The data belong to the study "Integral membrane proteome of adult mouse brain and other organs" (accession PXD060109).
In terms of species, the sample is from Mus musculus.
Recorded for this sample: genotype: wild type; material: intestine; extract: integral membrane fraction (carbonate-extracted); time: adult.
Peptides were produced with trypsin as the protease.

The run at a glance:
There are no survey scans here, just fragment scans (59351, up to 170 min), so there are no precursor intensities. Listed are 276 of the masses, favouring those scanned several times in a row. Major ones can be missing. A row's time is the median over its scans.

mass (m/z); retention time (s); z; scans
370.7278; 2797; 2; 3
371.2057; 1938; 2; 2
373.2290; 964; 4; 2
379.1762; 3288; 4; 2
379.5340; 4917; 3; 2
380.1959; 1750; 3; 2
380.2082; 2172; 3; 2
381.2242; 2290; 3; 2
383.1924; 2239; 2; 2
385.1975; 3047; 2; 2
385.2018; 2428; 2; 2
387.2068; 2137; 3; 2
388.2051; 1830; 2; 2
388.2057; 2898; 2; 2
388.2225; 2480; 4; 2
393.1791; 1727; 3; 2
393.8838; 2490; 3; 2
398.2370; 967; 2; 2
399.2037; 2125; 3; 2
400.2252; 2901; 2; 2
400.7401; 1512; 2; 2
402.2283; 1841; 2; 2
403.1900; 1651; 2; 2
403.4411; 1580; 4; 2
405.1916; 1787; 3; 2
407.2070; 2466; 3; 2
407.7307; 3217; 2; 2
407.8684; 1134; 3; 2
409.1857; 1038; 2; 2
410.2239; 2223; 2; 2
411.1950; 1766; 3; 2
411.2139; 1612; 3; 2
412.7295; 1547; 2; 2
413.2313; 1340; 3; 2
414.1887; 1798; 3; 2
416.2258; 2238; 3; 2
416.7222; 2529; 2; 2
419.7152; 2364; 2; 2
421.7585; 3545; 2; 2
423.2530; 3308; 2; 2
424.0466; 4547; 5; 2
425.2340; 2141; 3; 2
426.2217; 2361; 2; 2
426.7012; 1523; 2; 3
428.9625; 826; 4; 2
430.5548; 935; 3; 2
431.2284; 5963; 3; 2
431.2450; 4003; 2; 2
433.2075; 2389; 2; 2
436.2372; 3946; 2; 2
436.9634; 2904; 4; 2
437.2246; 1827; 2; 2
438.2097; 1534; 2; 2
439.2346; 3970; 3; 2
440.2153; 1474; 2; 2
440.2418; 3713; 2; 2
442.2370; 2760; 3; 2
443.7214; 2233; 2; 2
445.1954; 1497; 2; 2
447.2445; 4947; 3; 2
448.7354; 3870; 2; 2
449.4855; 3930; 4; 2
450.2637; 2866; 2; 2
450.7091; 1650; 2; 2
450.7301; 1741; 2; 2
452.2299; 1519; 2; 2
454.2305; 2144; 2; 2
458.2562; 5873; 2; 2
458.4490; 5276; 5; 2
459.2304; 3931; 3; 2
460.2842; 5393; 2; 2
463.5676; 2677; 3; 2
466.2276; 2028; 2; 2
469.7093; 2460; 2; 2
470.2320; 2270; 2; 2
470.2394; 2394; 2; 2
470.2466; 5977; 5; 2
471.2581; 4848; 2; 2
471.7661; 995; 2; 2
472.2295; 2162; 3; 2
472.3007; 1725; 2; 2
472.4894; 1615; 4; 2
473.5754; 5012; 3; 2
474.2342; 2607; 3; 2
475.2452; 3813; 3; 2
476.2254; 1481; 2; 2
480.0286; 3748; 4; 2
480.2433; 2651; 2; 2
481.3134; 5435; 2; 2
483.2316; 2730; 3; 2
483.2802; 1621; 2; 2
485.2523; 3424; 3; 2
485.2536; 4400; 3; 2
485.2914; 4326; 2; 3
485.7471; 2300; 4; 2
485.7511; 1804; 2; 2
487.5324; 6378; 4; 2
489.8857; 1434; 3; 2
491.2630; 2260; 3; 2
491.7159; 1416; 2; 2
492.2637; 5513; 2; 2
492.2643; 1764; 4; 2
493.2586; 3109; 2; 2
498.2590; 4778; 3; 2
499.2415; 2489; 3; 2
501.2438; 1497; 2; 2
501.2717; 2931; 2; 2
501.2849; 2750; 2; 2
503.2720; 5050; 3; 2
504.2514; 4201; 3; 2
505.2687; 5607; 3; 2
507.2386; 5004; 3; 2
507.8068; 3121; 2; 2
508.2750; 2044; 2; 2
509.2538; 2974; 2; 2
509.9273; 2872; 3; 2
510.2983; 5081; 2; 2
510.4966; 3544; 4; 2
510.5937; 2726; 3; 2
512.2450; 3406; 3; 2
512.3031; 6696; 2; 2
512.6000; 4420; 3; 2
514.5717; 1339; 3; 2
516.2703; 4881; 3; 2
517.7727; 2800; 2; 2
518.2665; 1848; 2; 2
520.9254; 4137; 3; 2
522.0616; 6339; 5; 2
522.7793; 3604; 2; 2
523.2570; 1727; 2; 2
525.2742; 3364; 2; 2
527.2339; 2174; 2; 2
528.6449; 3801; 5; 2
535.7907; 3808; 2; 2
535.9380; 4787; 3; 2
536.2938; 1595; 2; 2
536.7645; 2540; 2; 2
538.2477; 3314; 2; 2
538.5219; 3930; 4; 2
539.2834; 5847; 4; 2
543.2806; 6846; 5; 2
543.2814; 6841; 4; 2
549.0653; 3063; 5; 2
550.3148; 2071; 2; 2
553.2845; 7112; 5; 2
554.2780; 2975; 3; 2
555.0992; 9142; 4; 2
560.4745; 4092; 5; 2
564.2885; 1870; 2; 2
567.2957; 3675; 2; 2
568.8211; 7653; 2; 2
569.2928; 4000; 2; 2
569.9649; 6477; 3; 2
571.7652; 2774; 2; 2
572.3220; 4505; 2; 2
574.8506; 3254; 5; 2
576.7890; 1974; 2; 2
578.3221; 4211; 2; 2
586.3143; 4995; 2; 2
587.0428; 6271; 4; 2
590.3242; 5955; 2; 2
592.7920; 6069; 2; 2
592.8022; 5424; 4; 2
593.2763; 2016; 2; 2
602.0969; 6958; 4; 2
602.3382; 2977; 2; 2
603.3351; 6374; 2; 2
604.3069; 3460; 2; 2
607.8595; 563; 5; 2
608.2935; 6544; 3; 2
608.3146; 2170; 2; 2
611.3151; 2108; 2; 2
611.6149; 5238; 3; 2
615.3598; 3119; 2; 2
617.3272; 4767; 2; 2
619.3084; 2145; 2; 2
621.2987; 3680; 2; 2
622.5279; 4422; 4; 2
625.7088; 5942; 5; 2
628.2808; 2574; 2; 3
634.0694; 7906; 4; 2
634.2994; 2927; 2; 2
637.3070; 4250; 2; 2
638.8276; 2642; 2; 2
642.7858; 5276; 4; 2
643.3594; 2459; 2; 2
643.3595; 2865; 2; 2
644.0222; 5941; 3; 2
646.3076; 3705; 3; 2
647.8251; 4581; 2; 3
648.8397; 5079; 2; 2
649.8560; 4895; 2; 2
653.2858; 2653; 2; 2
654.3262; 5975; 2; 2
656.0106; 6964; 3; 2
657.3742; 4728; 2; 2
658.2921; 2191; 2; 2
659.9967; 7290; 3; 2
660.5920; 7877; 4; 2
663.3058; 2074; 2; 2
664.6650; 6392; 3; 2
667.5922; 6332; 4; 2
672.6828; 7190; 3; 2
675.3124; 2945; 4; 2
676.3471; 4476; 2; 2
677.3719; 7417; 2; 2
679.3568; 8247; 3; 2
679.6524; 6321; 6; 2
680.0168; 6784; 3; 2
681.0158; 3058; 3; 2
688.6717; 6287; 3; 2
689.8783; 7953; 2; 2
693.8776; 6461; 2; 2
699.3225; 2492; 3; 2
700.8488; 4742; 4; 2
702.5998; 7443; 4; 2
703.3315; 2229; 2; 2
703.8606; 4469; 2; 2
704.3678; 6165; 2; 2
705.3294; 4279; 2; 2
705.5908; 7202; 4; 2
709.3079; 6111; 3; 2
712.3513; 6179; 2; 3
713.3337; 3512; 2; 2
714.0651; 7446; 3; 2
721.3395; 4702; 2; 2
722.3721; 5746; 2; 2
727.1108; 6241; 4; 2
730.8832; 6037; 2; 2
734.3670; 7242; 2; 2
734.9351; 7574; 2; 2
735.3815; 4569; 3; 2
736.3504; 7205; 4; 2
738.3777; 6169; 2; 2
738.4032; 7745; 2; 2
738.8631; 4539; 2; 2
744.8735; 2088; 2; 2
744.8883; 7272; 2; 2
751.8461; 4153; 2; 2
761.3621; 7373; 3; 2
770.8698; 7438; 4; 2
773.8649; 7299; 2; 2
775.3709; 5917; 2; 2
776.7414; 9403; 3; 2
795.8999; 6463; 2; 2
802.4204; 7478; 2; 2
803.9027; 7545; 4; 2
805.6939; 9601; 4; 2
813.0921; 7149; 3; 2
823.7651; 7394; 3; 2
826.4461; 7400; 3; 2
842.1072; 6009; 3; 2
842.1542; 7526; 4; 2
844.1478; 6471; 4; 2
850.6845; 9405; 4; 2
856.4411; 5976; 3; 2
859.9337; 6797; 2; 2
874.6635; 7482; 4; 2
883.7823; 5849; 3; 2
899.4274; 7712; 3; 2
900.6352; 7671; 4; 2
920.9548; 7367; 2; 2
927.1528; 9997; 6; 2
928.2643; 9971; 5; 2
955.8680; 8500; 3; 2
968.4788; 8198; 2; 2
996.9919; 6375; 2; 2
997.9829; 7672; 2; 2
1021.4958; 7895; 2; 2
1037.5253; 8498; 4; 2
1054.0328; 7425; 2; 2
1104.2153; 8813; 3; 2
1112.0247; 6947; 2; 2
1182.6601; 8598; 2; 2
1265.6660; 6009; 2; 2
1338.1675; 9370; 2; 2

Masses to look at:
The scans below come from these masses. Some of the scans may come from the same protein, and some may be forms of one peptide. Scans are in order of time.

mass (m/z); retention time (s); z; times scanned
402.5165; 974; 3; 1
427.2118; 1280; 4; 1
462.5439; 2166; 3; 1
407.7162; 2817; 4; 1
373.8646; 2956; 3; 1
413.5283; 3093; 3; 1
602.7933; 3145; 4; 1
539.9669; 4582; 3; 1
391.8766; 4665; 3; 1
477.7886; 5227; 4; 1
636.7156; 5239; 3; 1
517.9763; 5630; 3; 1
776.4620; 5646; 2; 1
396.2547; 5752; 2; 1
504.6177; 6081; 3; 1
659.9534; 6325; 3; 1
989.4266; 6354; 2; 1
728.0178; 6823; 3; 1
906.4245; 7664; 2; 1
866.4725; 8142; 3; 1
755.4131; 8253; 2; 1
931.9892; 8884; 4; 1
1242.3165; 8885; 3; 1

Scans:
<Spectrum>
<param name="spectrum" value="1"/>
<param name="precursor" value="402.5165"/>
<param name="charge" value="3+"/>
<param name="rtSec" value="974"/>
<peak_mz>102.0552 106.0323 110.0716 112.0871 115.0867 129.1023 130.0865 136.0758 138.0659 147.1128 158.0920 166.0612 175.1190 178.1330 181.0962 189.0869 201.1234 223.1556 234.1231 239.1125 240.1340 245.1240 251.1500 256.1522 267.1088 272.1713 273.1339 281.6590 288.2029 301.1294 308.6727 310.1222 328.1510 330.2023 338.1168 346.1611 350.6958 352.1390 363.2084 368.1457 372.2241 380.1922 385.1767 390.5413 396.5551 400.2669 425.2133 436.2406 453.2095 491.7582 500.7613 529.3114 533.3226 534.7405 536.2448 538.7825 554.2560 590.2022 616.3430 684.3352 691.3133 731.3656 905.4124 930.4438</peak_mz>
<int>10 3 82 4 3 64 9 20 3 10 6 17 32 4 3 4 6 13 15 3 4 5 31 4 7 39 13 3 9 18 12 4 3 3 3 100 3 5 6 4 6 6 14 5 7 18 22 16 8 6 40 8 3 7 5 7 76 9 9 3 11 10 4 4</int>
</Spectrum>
Shortlist:
#1 HYC(pam)DSEKPR, probable, 90%
Peak identities:
102.0552,immonium E
110.0716,immonium H
112.0871,immonium R-NH3
136.0758,immonium Y
158.0920,y1-NH3
175.1190,y1
256.1522,y4-H2O++
272.1713,y2
273.1339,a2
301.1294,b2
308.6727,y5++
400.2669,y3
453.2095,y7++
529.3114,y4
534.7405,y8++
590.2022,b4
616.3430,y5
731.3656,y6
905.4124,y7

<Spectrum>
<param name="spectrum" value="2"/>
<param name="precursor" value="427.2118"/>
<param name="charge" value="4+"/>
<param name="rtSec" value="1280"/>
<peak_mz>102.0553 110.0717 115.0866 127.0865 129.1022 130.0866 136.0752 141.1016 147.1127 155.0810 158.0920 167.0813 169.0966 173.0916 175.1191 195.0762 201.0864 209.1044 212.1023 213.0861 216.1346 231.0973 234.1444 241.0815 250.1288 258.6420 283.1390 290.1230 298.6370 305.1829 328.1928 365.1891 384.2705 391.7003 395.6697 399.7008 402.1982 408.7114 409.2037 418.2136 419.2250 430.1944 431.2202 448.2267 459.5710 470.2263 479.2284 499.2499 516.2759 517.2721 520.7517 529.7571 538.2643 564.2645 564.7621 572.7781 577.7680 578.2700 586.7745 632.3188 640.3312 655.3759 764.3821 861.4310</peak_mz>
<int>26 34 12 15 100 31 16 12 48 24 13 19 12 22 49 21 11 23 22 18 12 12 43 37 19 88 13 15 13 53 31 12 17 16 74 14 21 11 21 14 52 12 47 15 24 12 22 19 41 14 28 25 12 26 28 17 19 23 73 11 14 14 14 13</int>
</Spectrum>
Shortlist:
#1 EEAPGHRPTTNPNASK, probable, 90%
Peak identities:
102.0553,a1
110.0717,immonium H
127.0865,int. PG-CO
129.1022,y1-H2O
130.0866,y1-NH3
141.1016,int. AP-CO
147.1127,y1
155.0810,int. PG
169.0966,int. AP
173.0916,int. EA-CO
201.0864,int. EA
212.1023,int. NP
216.1346,y2-H2O
231.0973,a2
234.1444,y2
241.0815,b2-H2O
250.1288,y5-NH3++
258.6420,y5++
283.1390,int. PNA
305.1829,y3
402.1982,y4-NH3
419.2250,y4
459.5710,y13+++
479.2284,b9-H2O++
499.2499,y5-NH3
516.2759,y5
529.7571,b10-H2O++
586.7745,b11-H2O++
640.3312,y12++

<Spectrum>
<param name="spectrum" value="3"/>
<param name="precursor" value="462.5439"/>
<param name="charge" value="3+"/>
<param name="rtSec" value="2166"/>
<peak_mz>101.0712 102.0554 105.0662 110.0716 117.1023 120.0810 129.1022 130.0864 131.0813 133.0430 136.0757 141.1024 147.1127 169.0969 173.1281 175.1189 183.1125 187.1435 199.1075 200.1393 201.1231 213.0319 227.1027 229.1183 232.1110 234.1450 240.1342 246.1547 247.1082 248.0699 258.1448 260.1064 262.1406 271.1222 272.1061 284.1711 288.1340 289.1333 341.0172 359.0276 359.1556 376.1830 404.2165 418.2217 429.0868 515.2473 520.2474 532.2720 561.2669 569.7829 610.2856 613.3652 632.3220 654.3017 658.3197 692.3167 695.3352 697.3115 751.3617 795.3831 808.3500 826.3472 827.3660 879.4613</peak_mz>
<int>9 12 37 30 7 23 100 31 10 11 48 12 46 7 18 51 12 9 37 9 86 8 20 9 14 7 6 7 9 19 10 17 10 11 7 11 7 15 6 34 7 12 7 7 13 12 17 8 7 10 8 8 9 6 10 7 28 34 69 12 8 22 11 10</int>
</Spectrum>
Shortlist:
#1 SC(cam)VC(cam)KPGFSSEK, confident, 99%
Peak identities:
102.0554,immonium E
120.0810,immonium F
129.1022,y1-H2O
130.0864,y1-NH3
133.0430,immonium C(cam)
147.1127,y1
248.0699,b2
258.1448,y2-H2O
376.1830,y7++
520.2474,y9++
561.2669,y10-NH3++
569.7829,y10++
751.3617,y7
879.4613,y8

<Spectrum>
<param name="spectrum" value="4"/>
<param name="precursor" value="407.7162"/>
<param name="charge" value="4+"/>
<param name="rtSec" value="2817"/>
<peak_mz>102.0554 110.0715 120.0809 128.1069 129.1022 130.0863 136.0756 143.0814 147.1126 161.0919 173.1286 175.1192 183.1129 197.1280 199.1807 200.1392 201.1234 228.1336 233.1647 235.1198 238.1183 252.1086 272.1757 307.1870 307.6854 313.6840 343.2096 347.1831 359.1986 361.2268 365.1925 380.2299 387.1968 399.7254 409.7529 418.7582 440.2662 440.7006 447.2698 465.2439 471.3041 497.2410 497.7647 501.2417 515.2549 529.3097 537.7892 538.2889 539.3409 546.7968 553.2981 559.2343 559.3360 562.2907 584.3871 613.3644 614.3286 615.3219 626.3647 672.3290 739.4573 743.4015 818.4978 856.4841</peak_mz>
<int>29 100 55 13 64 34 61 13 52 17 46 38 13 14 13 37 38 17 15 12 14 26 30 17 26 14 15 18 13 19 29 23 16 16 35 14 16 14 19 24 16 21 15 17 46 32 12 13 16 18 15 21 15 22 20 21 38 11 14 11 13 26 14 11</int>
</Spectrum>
Shortlist:
#1 VTSTEEYPHLKPAR, confident, 99%
Peak identities:
102.0554,immonium E
110.0715,immonium H
136.0756,immonium Y
173.1286,a2
175.1192,y1
183.1129,b2-H2O
201.1234,b2
343.2096,y3
361.2268,y6++
409.7529,y7++
471.3041,y4
546.7968,y9-H2O++
584.3871,y5
818.4978,y7

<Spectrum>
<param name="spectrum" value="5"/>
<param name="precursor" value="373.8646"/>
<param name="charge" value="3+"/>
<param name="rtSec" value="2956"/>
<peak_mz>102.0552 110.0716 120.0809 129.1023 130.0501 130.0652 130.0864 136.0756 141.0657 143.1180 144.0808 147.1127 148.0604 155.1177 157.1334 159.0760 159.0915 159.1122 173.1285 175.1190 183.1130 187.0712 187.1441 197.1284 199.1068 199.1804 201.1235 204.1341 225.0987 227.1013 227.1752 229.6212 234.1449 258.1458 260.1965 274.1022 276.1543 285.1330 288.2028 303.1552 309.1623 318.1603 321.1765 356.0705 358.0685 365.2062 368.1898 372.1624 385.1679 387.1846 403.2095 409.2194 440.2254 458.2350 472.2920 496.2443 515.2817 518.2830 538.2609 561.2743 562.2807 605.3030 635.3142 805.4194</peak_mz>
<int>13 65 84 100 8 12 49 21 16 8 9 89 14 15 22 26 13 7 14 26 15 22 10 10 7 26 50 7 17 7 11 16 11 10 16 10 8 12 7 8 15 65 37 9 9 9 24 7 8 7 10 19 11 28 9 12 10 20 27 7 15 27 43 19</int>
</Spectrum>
Shortlist:
#1 AAATLSFGPER, probable, 90%
Peak identities:
102.0552,immonium E
120.0809,immonium F
175.1190,y1
229.6212,y4++
303.1552,y5++
368.1898,precursor-NH3+++
403.2095,y7++
440.2254,y4-H2O
458.2350,y4
515.2817,b6
605.3030,y5
805.4194,y7

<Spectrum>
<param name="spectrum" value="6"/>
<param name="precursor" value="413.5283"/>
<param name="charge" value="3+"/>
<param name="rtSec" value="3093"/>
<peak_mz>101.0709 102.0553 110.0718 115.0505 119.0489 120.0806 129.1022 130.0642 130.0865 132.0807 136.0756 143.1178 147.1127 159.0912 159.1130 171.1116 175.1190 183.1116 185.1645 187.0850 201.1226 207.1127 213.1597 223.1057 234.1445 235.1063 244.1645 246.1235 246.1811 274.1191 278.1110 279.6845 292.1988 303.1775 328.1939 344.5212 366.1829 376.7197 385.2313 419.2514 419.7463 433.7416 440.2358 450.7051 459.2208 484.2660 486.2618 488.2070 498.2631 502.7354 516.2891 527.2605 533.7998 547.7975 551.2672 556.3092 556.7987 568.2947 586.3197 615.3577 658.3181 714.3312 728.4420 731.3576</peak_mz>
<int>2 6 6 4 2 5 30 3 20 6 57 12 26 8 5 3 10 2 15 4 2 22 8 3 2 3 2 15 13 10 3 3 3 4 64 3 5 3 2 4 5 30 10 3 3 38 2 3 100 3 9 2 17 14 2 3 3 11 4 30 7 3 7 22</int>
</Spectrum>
Shortlist:
#1 AYSWYQHQR, confident, 99%
Peak identities:
101.0709,immonium Q
110.0718,immonium H
136.0756,immonium Y
159.0912,immonium W
175.1190,y1
207.1127,a2
235.1063,b2
303.1775,y2
366.1829,y5++
440.2358,y3
450.7051,y6-NH3++
459.2208,y6++
502.7354,y7++
551.2672,y4-NH3
568.2947,y4
714.3312,y5-NH3
731.3576,y5

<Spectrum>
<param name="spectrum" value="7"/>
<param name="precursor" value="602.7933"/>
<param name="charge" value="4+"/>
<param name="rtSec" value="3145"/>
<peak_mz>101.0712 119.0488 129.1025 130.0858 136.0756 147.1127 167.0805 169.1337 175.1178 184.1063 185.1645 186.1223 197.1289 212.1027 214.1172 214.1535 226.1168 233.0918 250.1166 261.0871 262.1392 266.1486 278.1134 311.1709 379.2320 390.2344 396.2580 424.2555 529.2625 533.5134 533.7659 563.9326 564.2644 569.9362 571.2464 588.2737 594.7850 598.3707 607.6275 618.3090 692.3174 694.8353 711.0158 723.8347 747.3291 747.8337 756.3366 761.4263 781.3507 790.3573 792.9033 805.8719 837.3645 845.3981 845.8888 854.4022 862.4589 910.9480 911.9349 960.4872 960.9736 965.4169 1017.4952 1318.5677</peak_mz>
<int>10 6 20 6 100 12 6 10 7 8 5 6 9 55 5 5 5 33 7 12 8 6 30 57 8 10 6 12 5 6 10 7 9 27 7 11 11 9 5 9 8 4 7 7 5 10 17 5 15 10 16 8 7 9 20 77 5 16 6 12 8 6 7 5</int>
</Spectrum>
Shortlist: unknown

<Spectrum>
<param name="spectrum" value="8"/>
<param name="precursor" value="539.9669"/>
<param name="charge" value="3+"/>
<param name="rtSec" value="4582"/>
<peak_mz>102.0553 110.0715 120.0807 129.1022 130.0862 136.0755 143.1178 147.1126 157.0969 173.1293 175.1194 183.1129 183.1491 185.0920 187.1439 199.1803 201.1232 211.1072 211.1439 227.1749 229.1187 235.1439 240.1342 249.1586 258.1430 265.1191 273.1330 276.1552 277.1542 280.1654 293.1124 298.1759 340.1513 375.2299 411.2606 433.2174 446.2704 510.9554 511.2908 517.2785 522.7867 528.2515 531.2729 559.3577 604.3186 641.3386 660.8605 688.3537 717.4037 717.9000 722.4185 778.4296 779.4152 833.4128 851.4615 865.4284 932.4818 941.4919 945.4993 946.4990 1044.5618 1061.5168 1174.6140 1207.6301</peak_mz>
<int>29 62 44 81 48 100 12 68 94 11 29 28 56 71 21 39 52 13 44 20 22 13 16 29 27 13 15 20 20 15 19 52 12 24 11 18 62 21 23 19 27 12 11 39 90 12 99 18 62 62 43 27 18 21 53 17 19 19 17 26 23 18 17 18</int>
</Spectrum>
Shortlist:
#1 SPLLYVTRPSEVEK, confident, 99%
Peak identities:
102.0553,immonium E
129.1022,y1-H2O
130.0862,y1-NH3
136.0755,immonium Y
147.1126,y1
157.0969,a2
173.1293,int. VT-CO
183.1129,int. VT-H2O
183.1491,int. PL-CO
185.0920,b2
199.1803,int. LL-CO
201.1232,int. VT
211.1439,int. PL
227.1749,int. LL
249.1586,int. LY-CO
258.1430,y2-H2O
276.1552,y2
277.1542,int. LY
280.1654,b3-H2O
298.1759,b3
411.2606,b4
510.9554,y13+++
511.2908,y13+++ 13C
522.7867,y9++
604.3186,y10++
660.8605,y11++
688.3537,y6
717.4037,y12++
717.9000,y12++ 13C
945.4993,y8
1044.5618,y9
1207.6301,y10
Likely interfering peptide: EVEYIALSR (2+, m/z 540.29): y1 175.1194, b2 229.1187, y4 446.2704, y5 559.3577, y6 722.4185, y7 851.4615

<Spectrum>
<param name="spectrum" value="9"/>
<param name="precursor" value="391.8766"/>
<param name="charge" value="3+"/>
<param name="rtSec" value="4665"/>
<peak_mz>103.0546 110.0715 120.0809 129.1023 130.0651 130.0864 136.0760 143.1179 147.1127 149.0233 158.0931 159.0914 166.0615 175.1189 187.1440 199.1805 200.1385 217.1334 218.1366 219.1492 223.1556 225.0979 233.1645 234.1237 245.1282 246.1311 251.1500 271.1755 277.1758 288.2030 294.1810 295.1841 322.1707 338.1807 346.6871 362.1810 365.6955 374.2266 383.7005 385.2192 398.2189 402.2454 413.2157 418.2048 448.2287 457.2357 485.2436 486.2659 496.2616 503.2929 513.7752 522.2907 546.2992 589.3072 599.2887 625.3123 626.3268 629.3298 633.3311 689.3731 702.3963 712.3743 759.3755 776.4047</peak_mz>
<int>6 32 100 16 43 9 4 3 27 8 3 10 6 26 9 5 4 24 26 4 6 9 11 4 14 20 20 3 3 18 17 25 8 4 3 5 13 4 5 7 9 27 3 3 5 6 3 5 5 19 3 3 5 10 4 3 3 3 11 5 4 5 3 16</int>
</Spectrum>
Shortlist:
#1 FLHSWTNLR, confident, 99%
Peak identities:
110.0715,immonium H
120.0809,immonium F
158.0931,y1-NH3
159.0914,immonium W
175.1189,y1
223.1556,int. LH-CO
225.0979,int. HS
233.1645,a2
234.1237,b4-H2O++
251.1500,int. LH
271.1755,y2-NH3
288.2030,y2
338.1807,int. LHS
385.2192,y3-NH3
398.2189,b3
402.2454,y3
448.2287,y7-H2O++
457.2357,y7++
486.2659,y4-NH3
503.2929,y4
513.7752,y8++
689.3731,y5
759.3755,y6-NH3
776.4047,y6

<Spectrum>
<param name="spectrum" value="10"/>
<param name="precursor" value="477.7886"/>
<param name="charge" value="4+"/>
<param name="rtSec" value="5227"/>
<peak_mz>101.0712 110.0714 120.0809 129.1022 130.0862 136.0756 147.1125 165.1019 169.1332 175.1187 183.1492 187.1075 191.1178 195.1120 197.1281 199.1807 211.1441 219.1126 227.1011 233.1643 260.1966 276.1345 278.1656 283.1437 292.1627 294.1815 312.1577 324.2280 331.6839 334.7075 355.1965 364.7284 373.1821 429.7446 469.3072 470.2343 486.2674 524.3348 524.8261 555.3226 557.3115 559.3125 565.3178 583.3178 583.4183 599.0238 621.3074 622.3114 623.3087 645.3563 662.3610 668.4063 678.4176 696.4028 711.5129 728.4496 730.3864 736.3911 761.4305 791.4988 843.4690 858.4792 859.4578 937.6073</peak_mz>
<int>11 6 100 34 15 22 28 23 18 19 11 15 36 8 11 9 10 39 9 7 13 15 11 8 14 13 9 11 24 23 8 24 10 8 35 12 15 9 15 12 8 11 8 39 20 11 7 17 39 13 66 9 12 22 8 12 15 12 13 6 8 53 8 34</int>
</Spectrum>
Shortlist:
#1 ISREPIFQPEKPIILK, confident, 99%
Peak identities:
101.0712,immonium Q
120.0809,immonium F
129.1022,y1-H2O
130.0862,y1-NH3
147.1125,y1
260.1966,y2
292.1627,b5++
324.2280,int. PII
355.1965,int. PEK
373.1821,int. SRE
469.3072,y8++
470.2343,int. SREP
486.2674,b4
524.3348,y9-H2O++
524.8261,y9-NH3++
555.3226,a5
583.3178,b5
583.4183,y5
599.0238,y15+++
668.4063,a6
678.4176,int. PEKPII
696.4028,b6
711.5129,y6
843.4690,b7
937.6073,y8

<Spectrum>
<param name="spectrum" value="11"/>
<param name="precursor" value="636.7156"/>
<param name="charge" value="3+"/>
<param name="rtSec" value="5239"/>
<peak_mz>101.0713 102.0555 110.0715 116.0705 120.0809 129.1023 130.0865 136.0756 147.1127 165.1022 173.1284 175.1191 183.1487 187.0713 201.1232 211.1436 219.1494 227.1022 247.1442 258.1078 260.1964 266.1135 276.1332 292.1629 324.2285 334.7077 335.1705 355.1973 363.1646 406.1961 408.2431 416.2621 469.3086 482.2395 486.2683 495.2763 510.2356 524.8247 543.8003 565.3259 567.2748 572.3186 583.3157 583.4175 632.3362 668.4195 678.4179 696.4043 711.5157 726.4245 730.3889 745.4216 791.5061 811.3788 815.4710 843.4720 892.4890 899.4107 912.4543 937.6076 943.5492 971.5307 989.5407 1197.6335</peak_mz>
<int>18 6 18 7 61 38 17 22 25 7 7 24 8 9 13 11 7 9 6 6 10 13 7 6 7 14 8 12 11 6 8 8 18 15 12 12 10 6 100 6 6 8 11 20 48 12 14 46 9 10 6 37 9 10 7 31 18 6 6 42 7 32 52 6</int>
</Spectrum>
Same neutral mass as scan 10, in a different charge state and at about the same time. Shared peaks include scan 10's b6, b7, y1, y2, y5, y6, y8 and y8++.
Shortlist:
#1 ISREPIFQPEKPIILK, confident, 99%
Peak identities:
101.0713,immonium Q
102.0555,immonium E
120.0809,immonium F
129.1023,y1-H2O
130.0865,y1-NH3
147.1127,y1
173.1284,a2
201.1232,b2
260.1964,y2
292.1629,b5++
324.2285,int. PII
355.1973,int. PEK
469.3086,y8++
486.2683,b4
524.8247,y9-NH3++
583.3157,b5
583.4175,y5
678.4179,int. PEKPII
696.4043,b6
711.5157,y6
843.4720,b7
937.6076,y8
971.5307,b8
1197.6335,b10
Likely interfering peptide: EGPPFISEAAVR (2+, m/z 636.83): y1 175.1191, b2 187.0713, y4 416.2621, y6 632.3362, y7 745.4216, y8 892.4890, y9 989.5407

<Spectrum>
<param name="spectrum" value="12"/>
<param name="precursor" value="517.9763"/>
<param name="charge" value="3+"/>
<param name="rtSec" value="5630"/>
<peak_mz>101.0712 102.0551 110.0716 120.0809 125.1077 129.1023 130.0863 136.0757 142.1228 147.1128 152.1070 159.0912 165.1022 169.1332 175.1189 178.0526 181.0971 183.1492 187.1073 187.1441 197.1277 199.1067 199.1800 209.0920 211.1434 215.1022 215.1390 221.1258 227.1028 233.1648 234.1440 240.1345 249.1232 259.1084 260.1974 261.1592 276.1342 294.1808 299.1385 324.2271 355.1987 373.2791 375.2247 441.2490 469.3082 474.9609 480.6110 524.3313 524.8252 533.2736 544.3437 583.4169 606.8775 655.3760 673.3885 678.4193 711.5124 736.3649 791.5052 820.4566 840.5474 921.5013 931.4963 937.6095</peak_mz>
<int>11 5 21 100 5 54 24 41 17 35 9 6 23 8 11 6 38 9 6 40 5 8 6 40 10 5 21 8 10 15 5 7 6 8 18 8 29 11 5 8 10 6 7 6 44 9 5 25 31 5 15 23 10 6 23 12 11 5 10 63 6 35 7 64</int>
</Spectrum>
Compared with scan 11, this peptide measures about 356.22 Da lighter. Recurring here: scan 11's y1, y2, y5, y6, y8 and y8++. Moved by the same mass: scan 11's b5 to 227.1028 (b2 here).
Shortlist:
#1 EPIFQPEKPIILK, confident, 99%
Peak identities:
101.0712,immonium Q
102.0551,a1
120.0809,immonium F
129.1023,y1-H2O
130.0863,y1-NH3
147.1128,y1
183.1492,int. PI-CO
187.1441,y3++
199.1067,a2
209.0920,b2-H2O
211.1434,int. PI
227.1028,b2
233.1648,int. IF-CO
260.1974,y2
261.1592,int. IF
276.1342,int. FQ
324.2271,int. PII
355.1987,int. PEK
373.2791,y3
469.3082,y8++
474.9609,y12+++
524.3313,y9-H2O++
524.8252,y9-NH3++
583.4169,y5
606.8775,y10++
678.4193,int. PEKPII
711.5124,y6
840.5474,y7
937.6095,y8

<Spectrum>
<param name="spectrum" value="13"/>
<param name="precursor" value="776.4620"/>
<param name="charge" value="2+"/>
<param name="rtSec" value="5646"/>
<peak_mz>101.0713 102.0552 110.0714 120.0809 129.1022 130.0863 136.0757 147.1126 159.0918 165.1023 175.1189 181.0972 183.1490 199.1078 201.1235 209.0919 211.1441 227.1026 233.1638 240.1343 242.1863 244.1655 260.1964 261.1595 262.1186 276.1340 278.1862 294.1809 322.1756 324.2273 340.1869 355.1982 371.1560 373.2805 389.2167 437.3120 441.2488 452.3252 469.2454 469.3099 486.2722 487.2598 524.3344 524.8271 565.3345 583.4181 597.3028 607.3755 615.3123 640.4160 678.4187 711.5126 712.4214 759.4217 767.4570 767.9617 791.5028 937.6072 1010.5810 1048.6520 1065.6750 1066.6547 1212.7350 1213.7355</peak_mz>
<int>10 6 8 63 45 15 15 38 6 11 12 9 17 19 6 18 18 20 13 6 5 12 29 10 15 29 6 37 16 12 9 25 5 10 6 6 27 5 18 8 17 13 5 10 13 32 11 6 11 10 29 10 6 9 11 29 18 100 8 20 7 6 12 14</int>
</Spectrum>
Same neutral mass as scan 12, in a different charge state and at about the same time. The peaks in common include scan 12's b2, y1, y2, y3, y5, y6, y8 and y8++.
Shortlist:
#1 EPIFQPEKPIILK, confident, 99%
Peak identities:
101.0713,immonium Q
102.0552,a1
120.0809,immonium F
129.1022,y1-H2O
130.0863,y1-NH3
147.1126,y1
183.1490,int. PI-CO
199.1078,a2
209.0919,b2-H2O
211.1441,int. PI
227.1026,b2
233.1638,int. IF-CO
242.1863,y2-H2O
260.1964,y2
261.1595,int. IF
276.1340,int. FQ
322.1756,b3-H2O
324.2273,int. PII
340.1869,b3
355.1982,int. PEK
373.2805,y3
389.2167,int. IFQ
437.3120,int. PIIL
452.3252,int. KPII
469.2454,b4-H2O
469.3099,y8++
486.2722,int. PIFQ
487.2598,b4
524.3344,y9-H2O++
524.8271,y9-NH3++
565.3345,int. PEKPI
583.4181,y5
597.3028,b5-H2O
615.3123,b5
678.4187,int. PEKPII
711.5126,y6
767.4570,precursor-H2O++
937.6072,y8
1065.6750,y9
1212.7350,y10
1213.7355,y10 13C

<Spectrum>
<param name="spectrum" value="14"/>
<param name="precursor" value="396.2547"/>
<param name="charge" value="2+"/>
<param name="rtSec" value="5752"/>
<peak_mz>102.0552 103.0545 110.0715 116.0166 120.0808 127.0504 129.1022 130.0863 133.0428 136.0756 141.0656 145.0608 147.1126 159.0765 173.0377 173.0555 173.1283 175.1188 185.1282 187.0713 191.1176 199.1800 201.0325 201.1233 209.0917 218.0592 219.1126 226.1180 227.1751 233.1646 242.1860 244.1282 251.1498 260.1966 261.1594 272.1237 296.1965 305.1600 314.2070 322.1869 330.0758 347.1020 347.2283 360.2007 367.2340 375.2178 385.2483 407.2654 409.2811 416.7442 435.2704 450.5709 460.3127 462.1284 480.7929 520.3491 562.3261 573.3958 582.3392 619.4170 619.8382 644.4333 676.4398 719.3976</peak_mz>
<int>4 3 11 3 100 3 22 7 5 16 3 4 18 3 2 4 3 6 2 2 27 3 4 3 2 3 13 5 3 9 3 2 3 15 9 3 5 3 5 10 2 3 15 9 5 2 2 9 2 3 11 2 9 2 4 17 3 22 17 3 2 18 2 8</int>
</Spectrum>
Shortlist:
#1 FALISIK, confident, 99%
Peak identities:
120.0808,immonium F
129.1022,y1-H2O
130.0863,y1-NH3
147.1126,y1
173.1283,int. IS-CO
185.1282,int. AL
191.1176,a2
199.1800,int. LI-CO
201.1233,int. IS
219.1126,b2
227.1751,int. LI
242.1860,y2-H2O
260.1966,y2
314.2070,y6-NH3++
347.2283,y3
460.3127,y4
573.3958,y5
644.4333,y6
Likely interfering peptide: C(cam)GEDYKLHFIFR (4+, m/z 396.95): y1 175.1188, b2 218.0592, y2 322.1869, b3 347.1020, y3 435.2704, b4 462.1284, y4 582.3392, y5 719.3976

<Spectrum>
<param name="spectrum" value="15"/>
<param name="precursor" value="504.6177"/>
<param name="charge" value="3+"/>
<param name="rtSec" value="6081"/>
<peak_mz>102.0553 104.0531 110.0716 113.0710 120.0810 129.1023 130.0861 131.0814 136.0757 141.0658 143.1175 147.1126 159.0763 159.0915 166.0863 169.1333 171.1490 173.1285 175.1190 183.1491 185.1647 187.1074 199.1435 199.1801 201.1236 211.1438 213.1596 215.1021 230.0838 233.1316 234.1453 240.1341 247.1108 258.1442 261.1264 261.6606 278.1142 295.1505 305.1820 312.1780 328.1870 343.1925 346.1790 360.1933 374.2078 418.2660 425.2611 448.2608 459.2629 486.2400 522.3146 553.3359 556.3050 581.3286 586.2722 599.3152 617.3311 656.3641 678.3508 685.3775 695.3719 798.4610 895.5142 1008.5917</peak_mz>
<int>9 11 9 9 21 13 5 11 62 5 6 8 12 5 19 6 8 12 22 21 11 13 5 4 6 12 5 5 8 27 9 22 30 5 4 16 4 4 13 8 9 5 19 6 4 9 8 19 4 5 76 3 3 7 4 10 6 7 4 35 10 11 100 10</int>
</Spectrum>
Shortlist:
#1 GTVVM(ox)IPIYPLHR, confident, 99%
Peak identities:
104.0531,immonium M
110.0716,immonium H
131.0814,a2
136.0757,immonium Y
141.0658,b2-H2O
159.0763,b2
171.1490,int. VV-CO
173.1285,int. TV-CO
175.1190,y1
183.1491,int. IP-CO
199.1435,int. VV
201.1236,int. TV
211.1438,int. IP
233.1316,int. M(ox)I-CO
240.1341,b3-H2O
247.1108,int. VM(ox)
258.1442,b3
261.1264,int. M(ox)I
261.6606,y4++
295.1505,y2-NH3
312.1780,y2
343.1925,y5++
346.1790,int. VVM(ox)
360.1933,int. VM(ox)I
374.2078,int. PIY
425.2611,y3
448.2608,y7++
459.2629,int. VVM(ox)I
486.2400,b5-H2O
522.3146,y4
553.3359,b6-CH4SO
617.3311,b6
685.3775,y5
798.4610,y6
895.5142,y7
1008.5917,y8

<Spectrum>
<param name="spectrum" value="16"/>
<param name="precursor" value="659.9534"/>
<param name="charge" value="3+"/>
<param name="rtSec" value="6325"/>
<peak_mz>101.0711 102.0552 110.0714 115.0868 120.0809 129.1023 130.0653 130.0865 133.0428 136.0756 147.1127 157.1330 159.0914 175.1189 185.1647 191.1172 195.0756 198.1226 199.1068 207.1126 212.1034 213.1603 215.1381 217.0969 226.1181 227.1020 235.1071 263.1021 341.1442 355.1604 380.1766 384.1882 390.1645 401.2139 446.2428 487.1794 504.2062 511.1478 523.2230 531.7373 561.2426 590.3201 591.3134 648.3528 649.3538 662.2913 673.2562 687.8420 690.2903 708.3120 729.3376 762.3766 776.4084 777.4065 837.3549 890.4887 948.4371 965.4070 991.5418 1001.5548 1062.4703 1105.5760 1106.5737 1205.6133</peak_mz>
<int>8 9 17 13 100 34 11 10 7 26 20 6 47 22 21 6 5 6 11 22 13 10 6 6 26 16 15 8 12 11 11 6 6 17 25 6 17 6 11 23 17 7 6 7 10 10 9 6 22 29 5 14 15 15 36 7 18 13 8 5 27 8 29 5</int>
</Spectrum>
Shortlist:
#1 NPEYWPEPQEFC(cam)PER, confident, 99%
Peak identities:
101.0711,immonium Q
102.0552,immonium E
120.0809,immonium F
133.0428,immonium C(cam)
136.0756,immonium Y
159.0914,immonium W
175.1189,y1
195.0756,b2-NH3
198.1226,int. PQ-CO
199.1068,int. PE-CO
212.1034,b2
226.1181,int. PQ
227.1020,int. PE
341.1442,b3
355.1604,int. EPQ
384.1882,y3-NH3
390.1645,int. PEY
401.2139,y3
487.1794,b4-NH3
504.2062,b4
523.2230,y8-NH3++
531.7373,y8++
561.2426,y4
662.2913,a5
673.2562,b5-NH3
690.2903,b5
708.3120,y5
837.3549,y6
965.4070,y7
1062.4703,y8

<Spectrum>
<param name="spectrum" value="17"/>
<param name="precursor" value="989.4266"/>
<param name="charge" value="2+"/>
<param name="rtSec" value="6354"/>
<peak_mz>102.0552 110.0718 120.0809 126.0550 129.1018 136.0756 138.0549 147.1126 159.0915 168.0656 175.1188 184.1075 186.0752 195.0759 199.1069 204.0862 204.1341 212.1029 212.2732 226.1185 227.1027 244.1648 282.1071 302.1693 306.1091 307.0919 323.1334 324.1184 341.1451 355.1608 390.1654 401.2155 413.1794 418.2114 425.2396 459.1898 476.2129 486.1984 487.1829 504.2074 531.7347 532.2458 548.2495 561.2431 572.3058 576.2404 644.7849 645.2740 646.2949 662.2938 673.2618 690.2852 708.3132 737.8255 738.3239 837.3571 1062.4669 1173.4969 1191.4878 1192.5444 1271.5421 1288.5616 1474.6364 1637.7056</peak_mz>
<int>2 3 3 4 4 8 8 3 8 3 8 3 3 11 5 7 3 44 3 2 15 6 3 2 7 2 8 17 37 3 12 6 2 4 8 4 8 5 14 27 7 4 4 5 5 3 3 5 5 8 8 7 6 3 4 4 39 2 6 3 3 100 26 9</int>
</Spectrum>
Same neutral mass as scan 16, in a different charge state and at about the same time. Shared peaks include scan 16's b5, y1, y3, y4, y5, y6, y8 and y8++.
Shortlist:
#1 NPEYWPEPQEFC(cam)PER, confident, 99%
Peak identities:
102.0552,immonium E
120.0809,immonium F
136.0756,immonium Y
159.0915,immonium W
175.1188,y1
184.1075,a2
195.0759,b2-NH3
199.1069,int. PE-CO
212.1029,b2
226.1185,int. PQ
227.1027,int. PE
323.1334,b3-H2O
324.1184,b3-NH3
341.1451,b3
355.1608,int. EPQ
390.1654,int. PEY
401.2155,y3
413.1794,int. WPE
476.2129,a4
486.1984,b4-H2O
487.1829,b4-NH3
504.2074,b4
531.7347,y8++
561.2431,y4
576.2404,int. PEYW
644.7849,y10++
662.2938,a5
673.2618,b5-NH3
690.2852,b5
708.3132,y5
737.8255,y11++
738.3239,y11++ 13C
837.3571,y6
1062.4669,y8
1173.4969,y9-H2O
1271.5421,y10-NH3
1288.5616,y10
1474.6364,y11
1637.7056,y12

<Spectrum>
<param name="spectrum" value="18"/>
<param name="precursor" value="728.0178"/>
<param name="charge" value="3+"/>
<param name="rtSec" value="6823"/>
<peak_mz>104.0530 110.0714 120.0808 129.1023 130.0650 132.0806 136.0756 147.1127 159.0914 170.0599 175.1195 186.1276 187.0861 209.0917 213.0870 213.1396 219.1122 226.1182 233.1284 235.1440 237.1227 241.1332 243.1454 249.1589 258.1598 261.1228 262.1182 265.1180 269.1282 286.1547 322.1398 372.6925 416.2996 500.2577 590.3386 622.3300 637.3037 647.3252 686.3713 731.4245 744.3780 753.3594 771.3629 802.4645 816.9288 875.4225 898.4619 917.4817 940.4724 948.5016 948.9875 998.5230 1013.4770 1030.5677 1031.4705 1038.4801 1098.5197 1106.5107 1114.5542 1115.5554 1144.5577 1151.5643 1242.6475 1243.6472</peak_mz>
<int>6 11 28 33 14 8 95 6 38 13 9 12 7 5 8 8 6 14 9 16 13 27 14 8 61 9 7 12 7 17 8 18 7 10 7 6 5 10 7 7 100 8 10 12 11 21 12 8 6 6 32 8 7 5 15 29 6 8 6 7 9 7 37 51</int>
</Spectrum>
Shortlist:
#1 ENKGNIDPYIYMPFGNGPR, probable, 90%
Peak identities:
104.0530,immonium M
120.0808,immonium F
136.0756,immonium Y
175.1195,y1
372.6925,y7++
500.2577,y5
647.3252,y6
744.3780,y7
771.3629,b7
875.4225,y8
1013.4770,b9-H2O
1031.4705,b9
1038.4801,y9
1144.5577,b10
1151.5643,y10

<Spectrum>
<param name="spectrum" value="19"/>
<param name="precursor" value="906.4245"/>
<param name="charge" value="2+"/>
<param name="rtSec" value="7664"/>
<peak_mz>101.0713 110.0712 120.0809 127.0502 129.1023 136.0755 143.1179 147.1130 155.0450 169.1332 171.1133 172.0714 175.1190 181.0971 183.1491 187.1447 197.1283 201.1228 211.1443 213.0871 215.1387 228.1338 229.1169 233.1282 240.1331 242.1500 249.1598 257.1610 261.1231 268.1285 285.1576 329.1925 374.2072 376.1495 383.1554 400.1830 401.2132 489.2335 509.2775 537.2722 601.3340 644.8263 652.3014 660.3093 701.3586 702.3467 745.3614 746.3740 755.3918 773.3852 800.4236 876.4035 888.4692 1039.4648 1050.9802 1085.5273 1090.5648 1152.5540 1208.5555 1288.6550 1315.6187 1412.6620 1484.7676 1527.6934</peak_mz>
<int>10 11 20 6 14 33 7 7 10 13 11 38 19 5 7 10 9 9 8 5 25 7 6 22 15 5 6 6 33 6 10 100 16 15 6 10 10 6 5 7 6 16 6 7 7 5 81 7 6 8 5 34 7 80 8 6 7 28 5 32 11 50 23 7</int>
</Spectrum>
Shortlist:
#1 GNIDPYIYMPFGN(deam)GPR, confident, 98%
Peak identities:
120.0809,immonium F
136.0755,immonium Y
155.0450,b2-NH3
172.0714,b2
175.1190,y1
201.1228,int. ID-CO
213.0871,int. DP
228.1338,int. NI
229.1169,int. ID
233.1282,int. PY-CO
257.1610,a3
261.1231,int. PY
268.1285,b3-NH3
285.1576,b3
329.1925,y3
374.2072,int. PYI
376.1495,int. DPY
383.1554,b4-NH3
400.1830,b4
489.2335,int. IDPY
537.2722,int. PYIY
660.3093,b6
745.3614,y7
773.3852,b7
876.4035,y8
1039.4648,y9
1152.5540,y10
1315.6187,y11
1412.6620,y12
1527.6934,y13

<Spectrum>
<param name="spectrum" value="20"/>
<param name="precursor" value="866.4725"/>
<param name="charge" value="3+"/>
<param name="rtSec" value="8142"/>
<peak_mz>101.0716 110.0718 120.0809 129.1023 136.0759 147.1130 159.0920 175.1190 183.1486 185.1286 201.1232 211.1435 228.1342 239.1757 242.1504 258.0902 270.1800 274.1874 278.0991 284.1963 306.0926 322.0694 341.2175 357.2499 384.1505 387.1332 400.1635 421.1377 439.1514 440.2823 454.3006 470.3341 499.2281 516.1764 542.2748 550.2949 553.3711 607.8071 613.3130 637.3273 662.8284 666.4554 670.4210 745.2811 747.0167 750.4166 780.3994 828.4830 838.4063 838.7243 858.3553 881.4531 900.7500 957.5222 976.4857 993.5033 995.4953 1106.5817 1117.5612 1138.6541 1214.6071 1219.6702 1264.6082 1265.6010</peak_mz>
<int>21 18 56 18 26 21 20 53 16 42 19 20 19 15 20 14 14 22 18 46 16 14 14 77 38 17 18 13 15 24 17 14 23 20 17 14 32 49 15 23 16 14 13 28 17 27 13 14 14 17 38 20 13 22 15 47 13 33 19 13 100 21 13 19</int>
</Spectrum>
Shortlist:
#1 LAVIGVLQNFTVQPC(cam)EETQIPLK, confident, 99%
Peak identities:
101.0716,immonium Q
120.0809,immonium F
129.1023,y1-H2O
147.1130,y1
185.1286,b2
270.1800,int. VIG
284.1963,b3
341.2175,y6-H2O++
357.2499,y3
387.1332,int. PC(cam)E
454.3006,b5
470.3341,y4
516.1764,int. PC(cam)EE
553.3711,b6
607.8071,y10++
662.8284,y11-H2O++
666.4554,b7
745.2811,int. PC(cam)EETQ
828.4830,y7
957.5222,y8
1117.5612,y9
1138.6541,b11-H2O
1214.6071,y10
Likely interfering peptide: FDHVPLATPNGDILIQDLSFEVR (3+, m/z 866.12): y1 175.1190, y2 274.1874, b3 400.1635, b4 499.2281, y4 550.2949, y5 637.3273, y6 750.4166, b7 780.3994, b8 881.4531, y8 993.5033, y9 1106.5817, y10 1219.6702

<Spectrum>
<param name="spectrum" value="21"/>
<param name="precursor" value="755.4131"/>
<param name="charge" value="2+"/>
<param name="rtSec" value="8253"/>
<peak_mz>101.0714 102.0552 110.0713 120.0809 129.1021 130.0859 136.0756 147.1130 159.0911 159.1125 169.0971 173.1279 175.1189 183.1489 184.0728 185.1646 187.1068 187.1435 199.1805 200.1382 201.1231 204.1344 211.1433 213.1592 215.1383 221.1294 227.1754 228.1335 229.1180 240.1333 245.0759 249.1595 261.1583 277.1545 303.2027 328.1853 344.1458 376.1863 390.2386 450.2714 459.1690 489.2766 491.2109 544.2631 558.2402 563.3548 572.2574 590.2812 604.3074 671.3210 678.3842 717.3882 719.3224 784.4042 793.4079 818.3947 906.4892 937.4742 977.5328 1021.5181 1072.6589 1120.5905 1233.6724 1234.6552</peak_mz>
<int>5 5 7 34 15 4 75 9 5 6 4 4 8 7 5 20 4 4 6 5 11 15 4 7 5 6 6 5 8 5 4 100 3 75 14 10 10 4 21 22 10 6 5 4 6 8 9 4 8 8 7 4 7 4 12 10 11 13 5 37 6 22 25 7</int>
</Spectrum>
Shortlist:
#1 YILVDIDDIFVGK, confident, 99%
Peak identities:
120.0809,immonium F
129.1021,y1-H2O
130.0859,y1-NH3
136.0756,immonium Y
147.1130,y1
185.1646,int. LV-CO
187.1068,y2-NH3
199.1805,int. IL-CO
201.1231,int. DI-CO
204.1344,y2
213.1592,int. LV
227.1754,int. IL
229.1180,int. DI
249.1595,a2
261.1583,int. IF
277.1545,b2
303.2027,y3
328.1853,int. LVD
344.1458,int. DID
376.1863,int. DIF
390.2386,b3
450.2714,y4
459.1690,int. DIDD
491.2109,int. DDIF
563.3548,y5
678.3842,y6
793.4079,y7
906.4892,y8
1021.5181,y9
1120.5905,y10
1233.6724,y11

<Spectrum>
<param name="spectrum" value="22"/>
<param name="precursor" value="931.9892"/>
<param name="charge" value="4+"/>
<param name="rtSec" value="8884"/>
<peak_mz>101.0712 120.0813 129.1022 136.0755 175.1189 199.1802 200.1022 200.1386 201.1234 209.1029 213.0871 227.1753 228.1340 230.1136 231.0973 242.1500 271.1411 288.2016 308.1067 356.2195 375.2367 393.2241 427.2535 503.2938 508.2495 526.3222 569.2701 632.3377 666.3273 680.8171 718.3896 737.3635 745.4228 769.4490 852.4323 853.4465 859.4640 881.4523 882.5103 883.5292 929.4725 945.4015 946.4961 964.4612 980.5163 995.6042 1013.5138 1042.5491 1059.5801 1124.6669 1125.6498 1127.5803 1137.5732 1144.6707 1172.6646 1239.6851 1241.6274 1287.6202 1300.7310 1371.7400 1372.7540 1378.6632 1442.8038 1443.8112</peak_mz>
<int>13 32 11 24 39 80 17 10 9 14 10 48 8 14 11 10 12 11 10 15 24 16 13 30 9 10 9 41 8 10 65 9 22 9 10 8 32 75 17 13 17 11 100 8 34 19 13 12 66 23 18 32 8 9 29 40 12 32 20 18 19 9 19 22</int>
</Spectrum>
Shortlist:
#1 LIEAVDKLLEDPMETETQQVAAQLLSNLEQSLR, confident, 99%
Peak identities:
101.0712,immonium Q
175.1189,y1
199.1802,a2
200.1022,int. AQ
200.1386,int. QV-CO
201.1234,int. LS
213.0871,int. DP
227.1753,b2
228.1340,int. QV
230.1136,int. TQ
231.0973,int. ET
242.1500,int. QL
271.1411,int. AAQ
288.2016,y2
356.2195,b3
375.2367,y3
427.2535,b4
503.2938,y4
526.3222,b5
632.3377,y5
745.4228,y6
769.4490,b7
859.4640,y7
929.4725,y8-NH3
946.4961,y8
995.6042,b9
1042.5491,y9-NH3
1059.5801,y9
1124.6669,b10
1172.6646,y10
1239.6851,b11
1300.7310,y11
1371.7400,y12
1372.7540,y12 13C
1442.8038,y13
1443.8112,y13 13C
Likely interfering peptide: YFAGNLASGGAAGATSLC(cam)FVYPLDFAR (3+, m/z 932.79): y3 393.2241, y4 508.2495, b6 666.3273, y6 718.3896, b7 737.3635, y7 881.4523, y8 980.5163, y10 1287.6202

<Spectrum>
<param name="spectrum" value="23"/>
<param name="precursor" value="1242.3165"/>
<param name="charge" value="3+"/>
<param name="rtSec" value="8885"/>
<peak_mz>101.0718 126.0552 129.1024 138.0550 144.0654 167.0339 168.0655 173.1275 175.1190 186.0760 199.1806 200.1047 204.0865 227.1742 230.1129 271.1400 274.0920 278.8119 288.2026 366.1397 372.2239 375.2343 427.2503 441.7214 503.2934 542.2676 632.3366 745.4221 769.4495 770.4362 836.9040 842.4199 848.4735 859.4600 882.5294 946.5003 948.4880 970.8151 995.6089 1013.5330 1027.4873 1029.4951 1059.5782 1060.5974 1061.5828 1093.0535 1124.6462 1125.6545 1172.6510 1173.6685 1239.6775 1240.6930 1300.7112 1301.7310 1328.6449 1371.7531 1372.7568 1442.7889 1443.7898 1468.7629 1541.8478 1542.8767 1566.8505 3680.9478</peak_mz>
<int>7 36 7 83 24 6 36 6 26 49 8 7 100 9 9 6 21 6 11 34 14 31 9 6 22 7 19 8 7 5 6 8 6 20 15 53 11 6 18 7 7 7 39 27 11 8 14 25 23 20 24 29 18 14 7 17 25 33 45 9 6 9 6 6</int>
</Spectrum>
Same neutral mass as scan 22, in a different charge state and at about the same time. The peaks in common include that scan's y6, y7, y8, y9, y10, y11, y12 and y13.
Shortlist:
#1 LIEAVDKLLEDPMETETQQVAAQLLSNLEQSLR, confident, 99%
Peak identities:
101.0718,immonium Q
175.1190,y1
199.1806,a2
227.1742,b2
271.1400,int. AAQ
288.2026,y2
375.2343,y3
427.2503,b4
503.2934,y4
632.3366,y5
745.4221,y6
769.4495,b7
842.4199,y7-NH3
859.4600,y7
882.5294,b8
946.5003,y8
995.6089,b9
1059.5782,y9
1124.6462,b10
1172.6510,y10
1239.6775,b11
1300.7112,y11
1371.7531,y12
1372.7568,y12 13C
1442.7889,y13
1443.7898,y13 13C
1541.8478,y14

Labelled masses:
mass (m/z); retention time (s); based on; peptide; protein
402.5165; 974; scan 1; HYC(pam)DSEKPR; Tes
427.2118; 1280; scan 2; EEAPGHRPTTNPNASK; Csrp1
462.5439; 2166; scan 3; SC(cam)VC(cam)KPGFSSEK; Adgre5
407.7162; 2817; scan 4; VTSTEEYPHLKPAR; Ndst1 (or a close relative)
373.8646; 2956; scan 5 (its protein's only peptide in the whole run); AAATLSFGPER; Nisch (rests on one peptide)
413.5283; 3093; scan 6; AYSWYQHQR; Ndst1 (or a close relative)
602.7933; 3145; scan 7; unknown; -
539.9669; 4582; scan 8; SPLLYVTRPSEVEK; Ndst1
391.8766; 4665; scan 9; FLHSWTNLR; Ndst1
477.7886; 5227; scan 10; ISREPIFQPEKPIILK; Cyp3a25
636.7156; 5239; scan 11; ISREPIFQPEKPIILK; Cyp3a25
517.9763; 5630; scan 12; EPIFQPEKPIILK; Cyp3a25
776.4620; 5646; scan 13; EPIFQPEKPIILK; Cyp3a25
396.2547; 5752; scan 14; FALISIK; Cyp3a25
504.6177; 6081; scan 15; GTVVM(ox)IPIYPLHR; Cyp3a25
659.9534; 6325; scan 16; NPEYWPEPQEFC(cam)PER; Cyp3a25
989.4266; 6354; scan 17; NPEYWPEPQEFC(cam)PER; Cyp3a25
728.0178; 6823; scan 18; ENKGNIDPYIYMPFGNGPR; Cyp3a25
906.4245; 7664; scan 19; GNIDPYIYMPFGN(deam)GPR; Cyp3a25
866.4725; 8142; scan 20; LAVIGVLQNFTVQPC(cam)EETQIPLK; Cyp3a25
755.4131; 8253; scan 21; YILVDIDDIFVGK; Ndst1 (or a close relative)
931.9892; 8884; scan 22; LIEAVDKLLEDPMETETQQVAAQLLSNLEQSLR; Adgre5 (or a close relative)
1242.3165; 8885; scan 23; LIEAVDKLLEDPMETETQQVAAQLLSNLEQSLR; Adgre5 (or a close relative)

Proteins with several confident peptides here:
- Scans 3, 22 and 23: 2 peptides of Adhesion G protein-coupled receptor E5 (Adgre5, Q9Z0M6). These scans cover residues 46-57 and 305-337 of its 818 residues. 1 of the peptides could also come from a close relative.
- Scans 4, 6, 8, 9 and 21: 5 peptides of Bifunctional heparan sulfate N-deacetylase/N-sulfotransferase 1 (Ndst1, Q3UHN9). These scans cover residues 204-217, 313-325, 455-468, 549-557 and 710-718 of its 882 residues. 3 of the peptides could also come from a close relative.
- Scans 10, 11, 12, 13, 14, 15, 16, 17, 18, 19 and 20: 8 peptides of Cytochrome P450 3A25 (Cyp3a25, O09158). These scans cover residues 391-418, 422-440 and 447-492 of its 503 residues.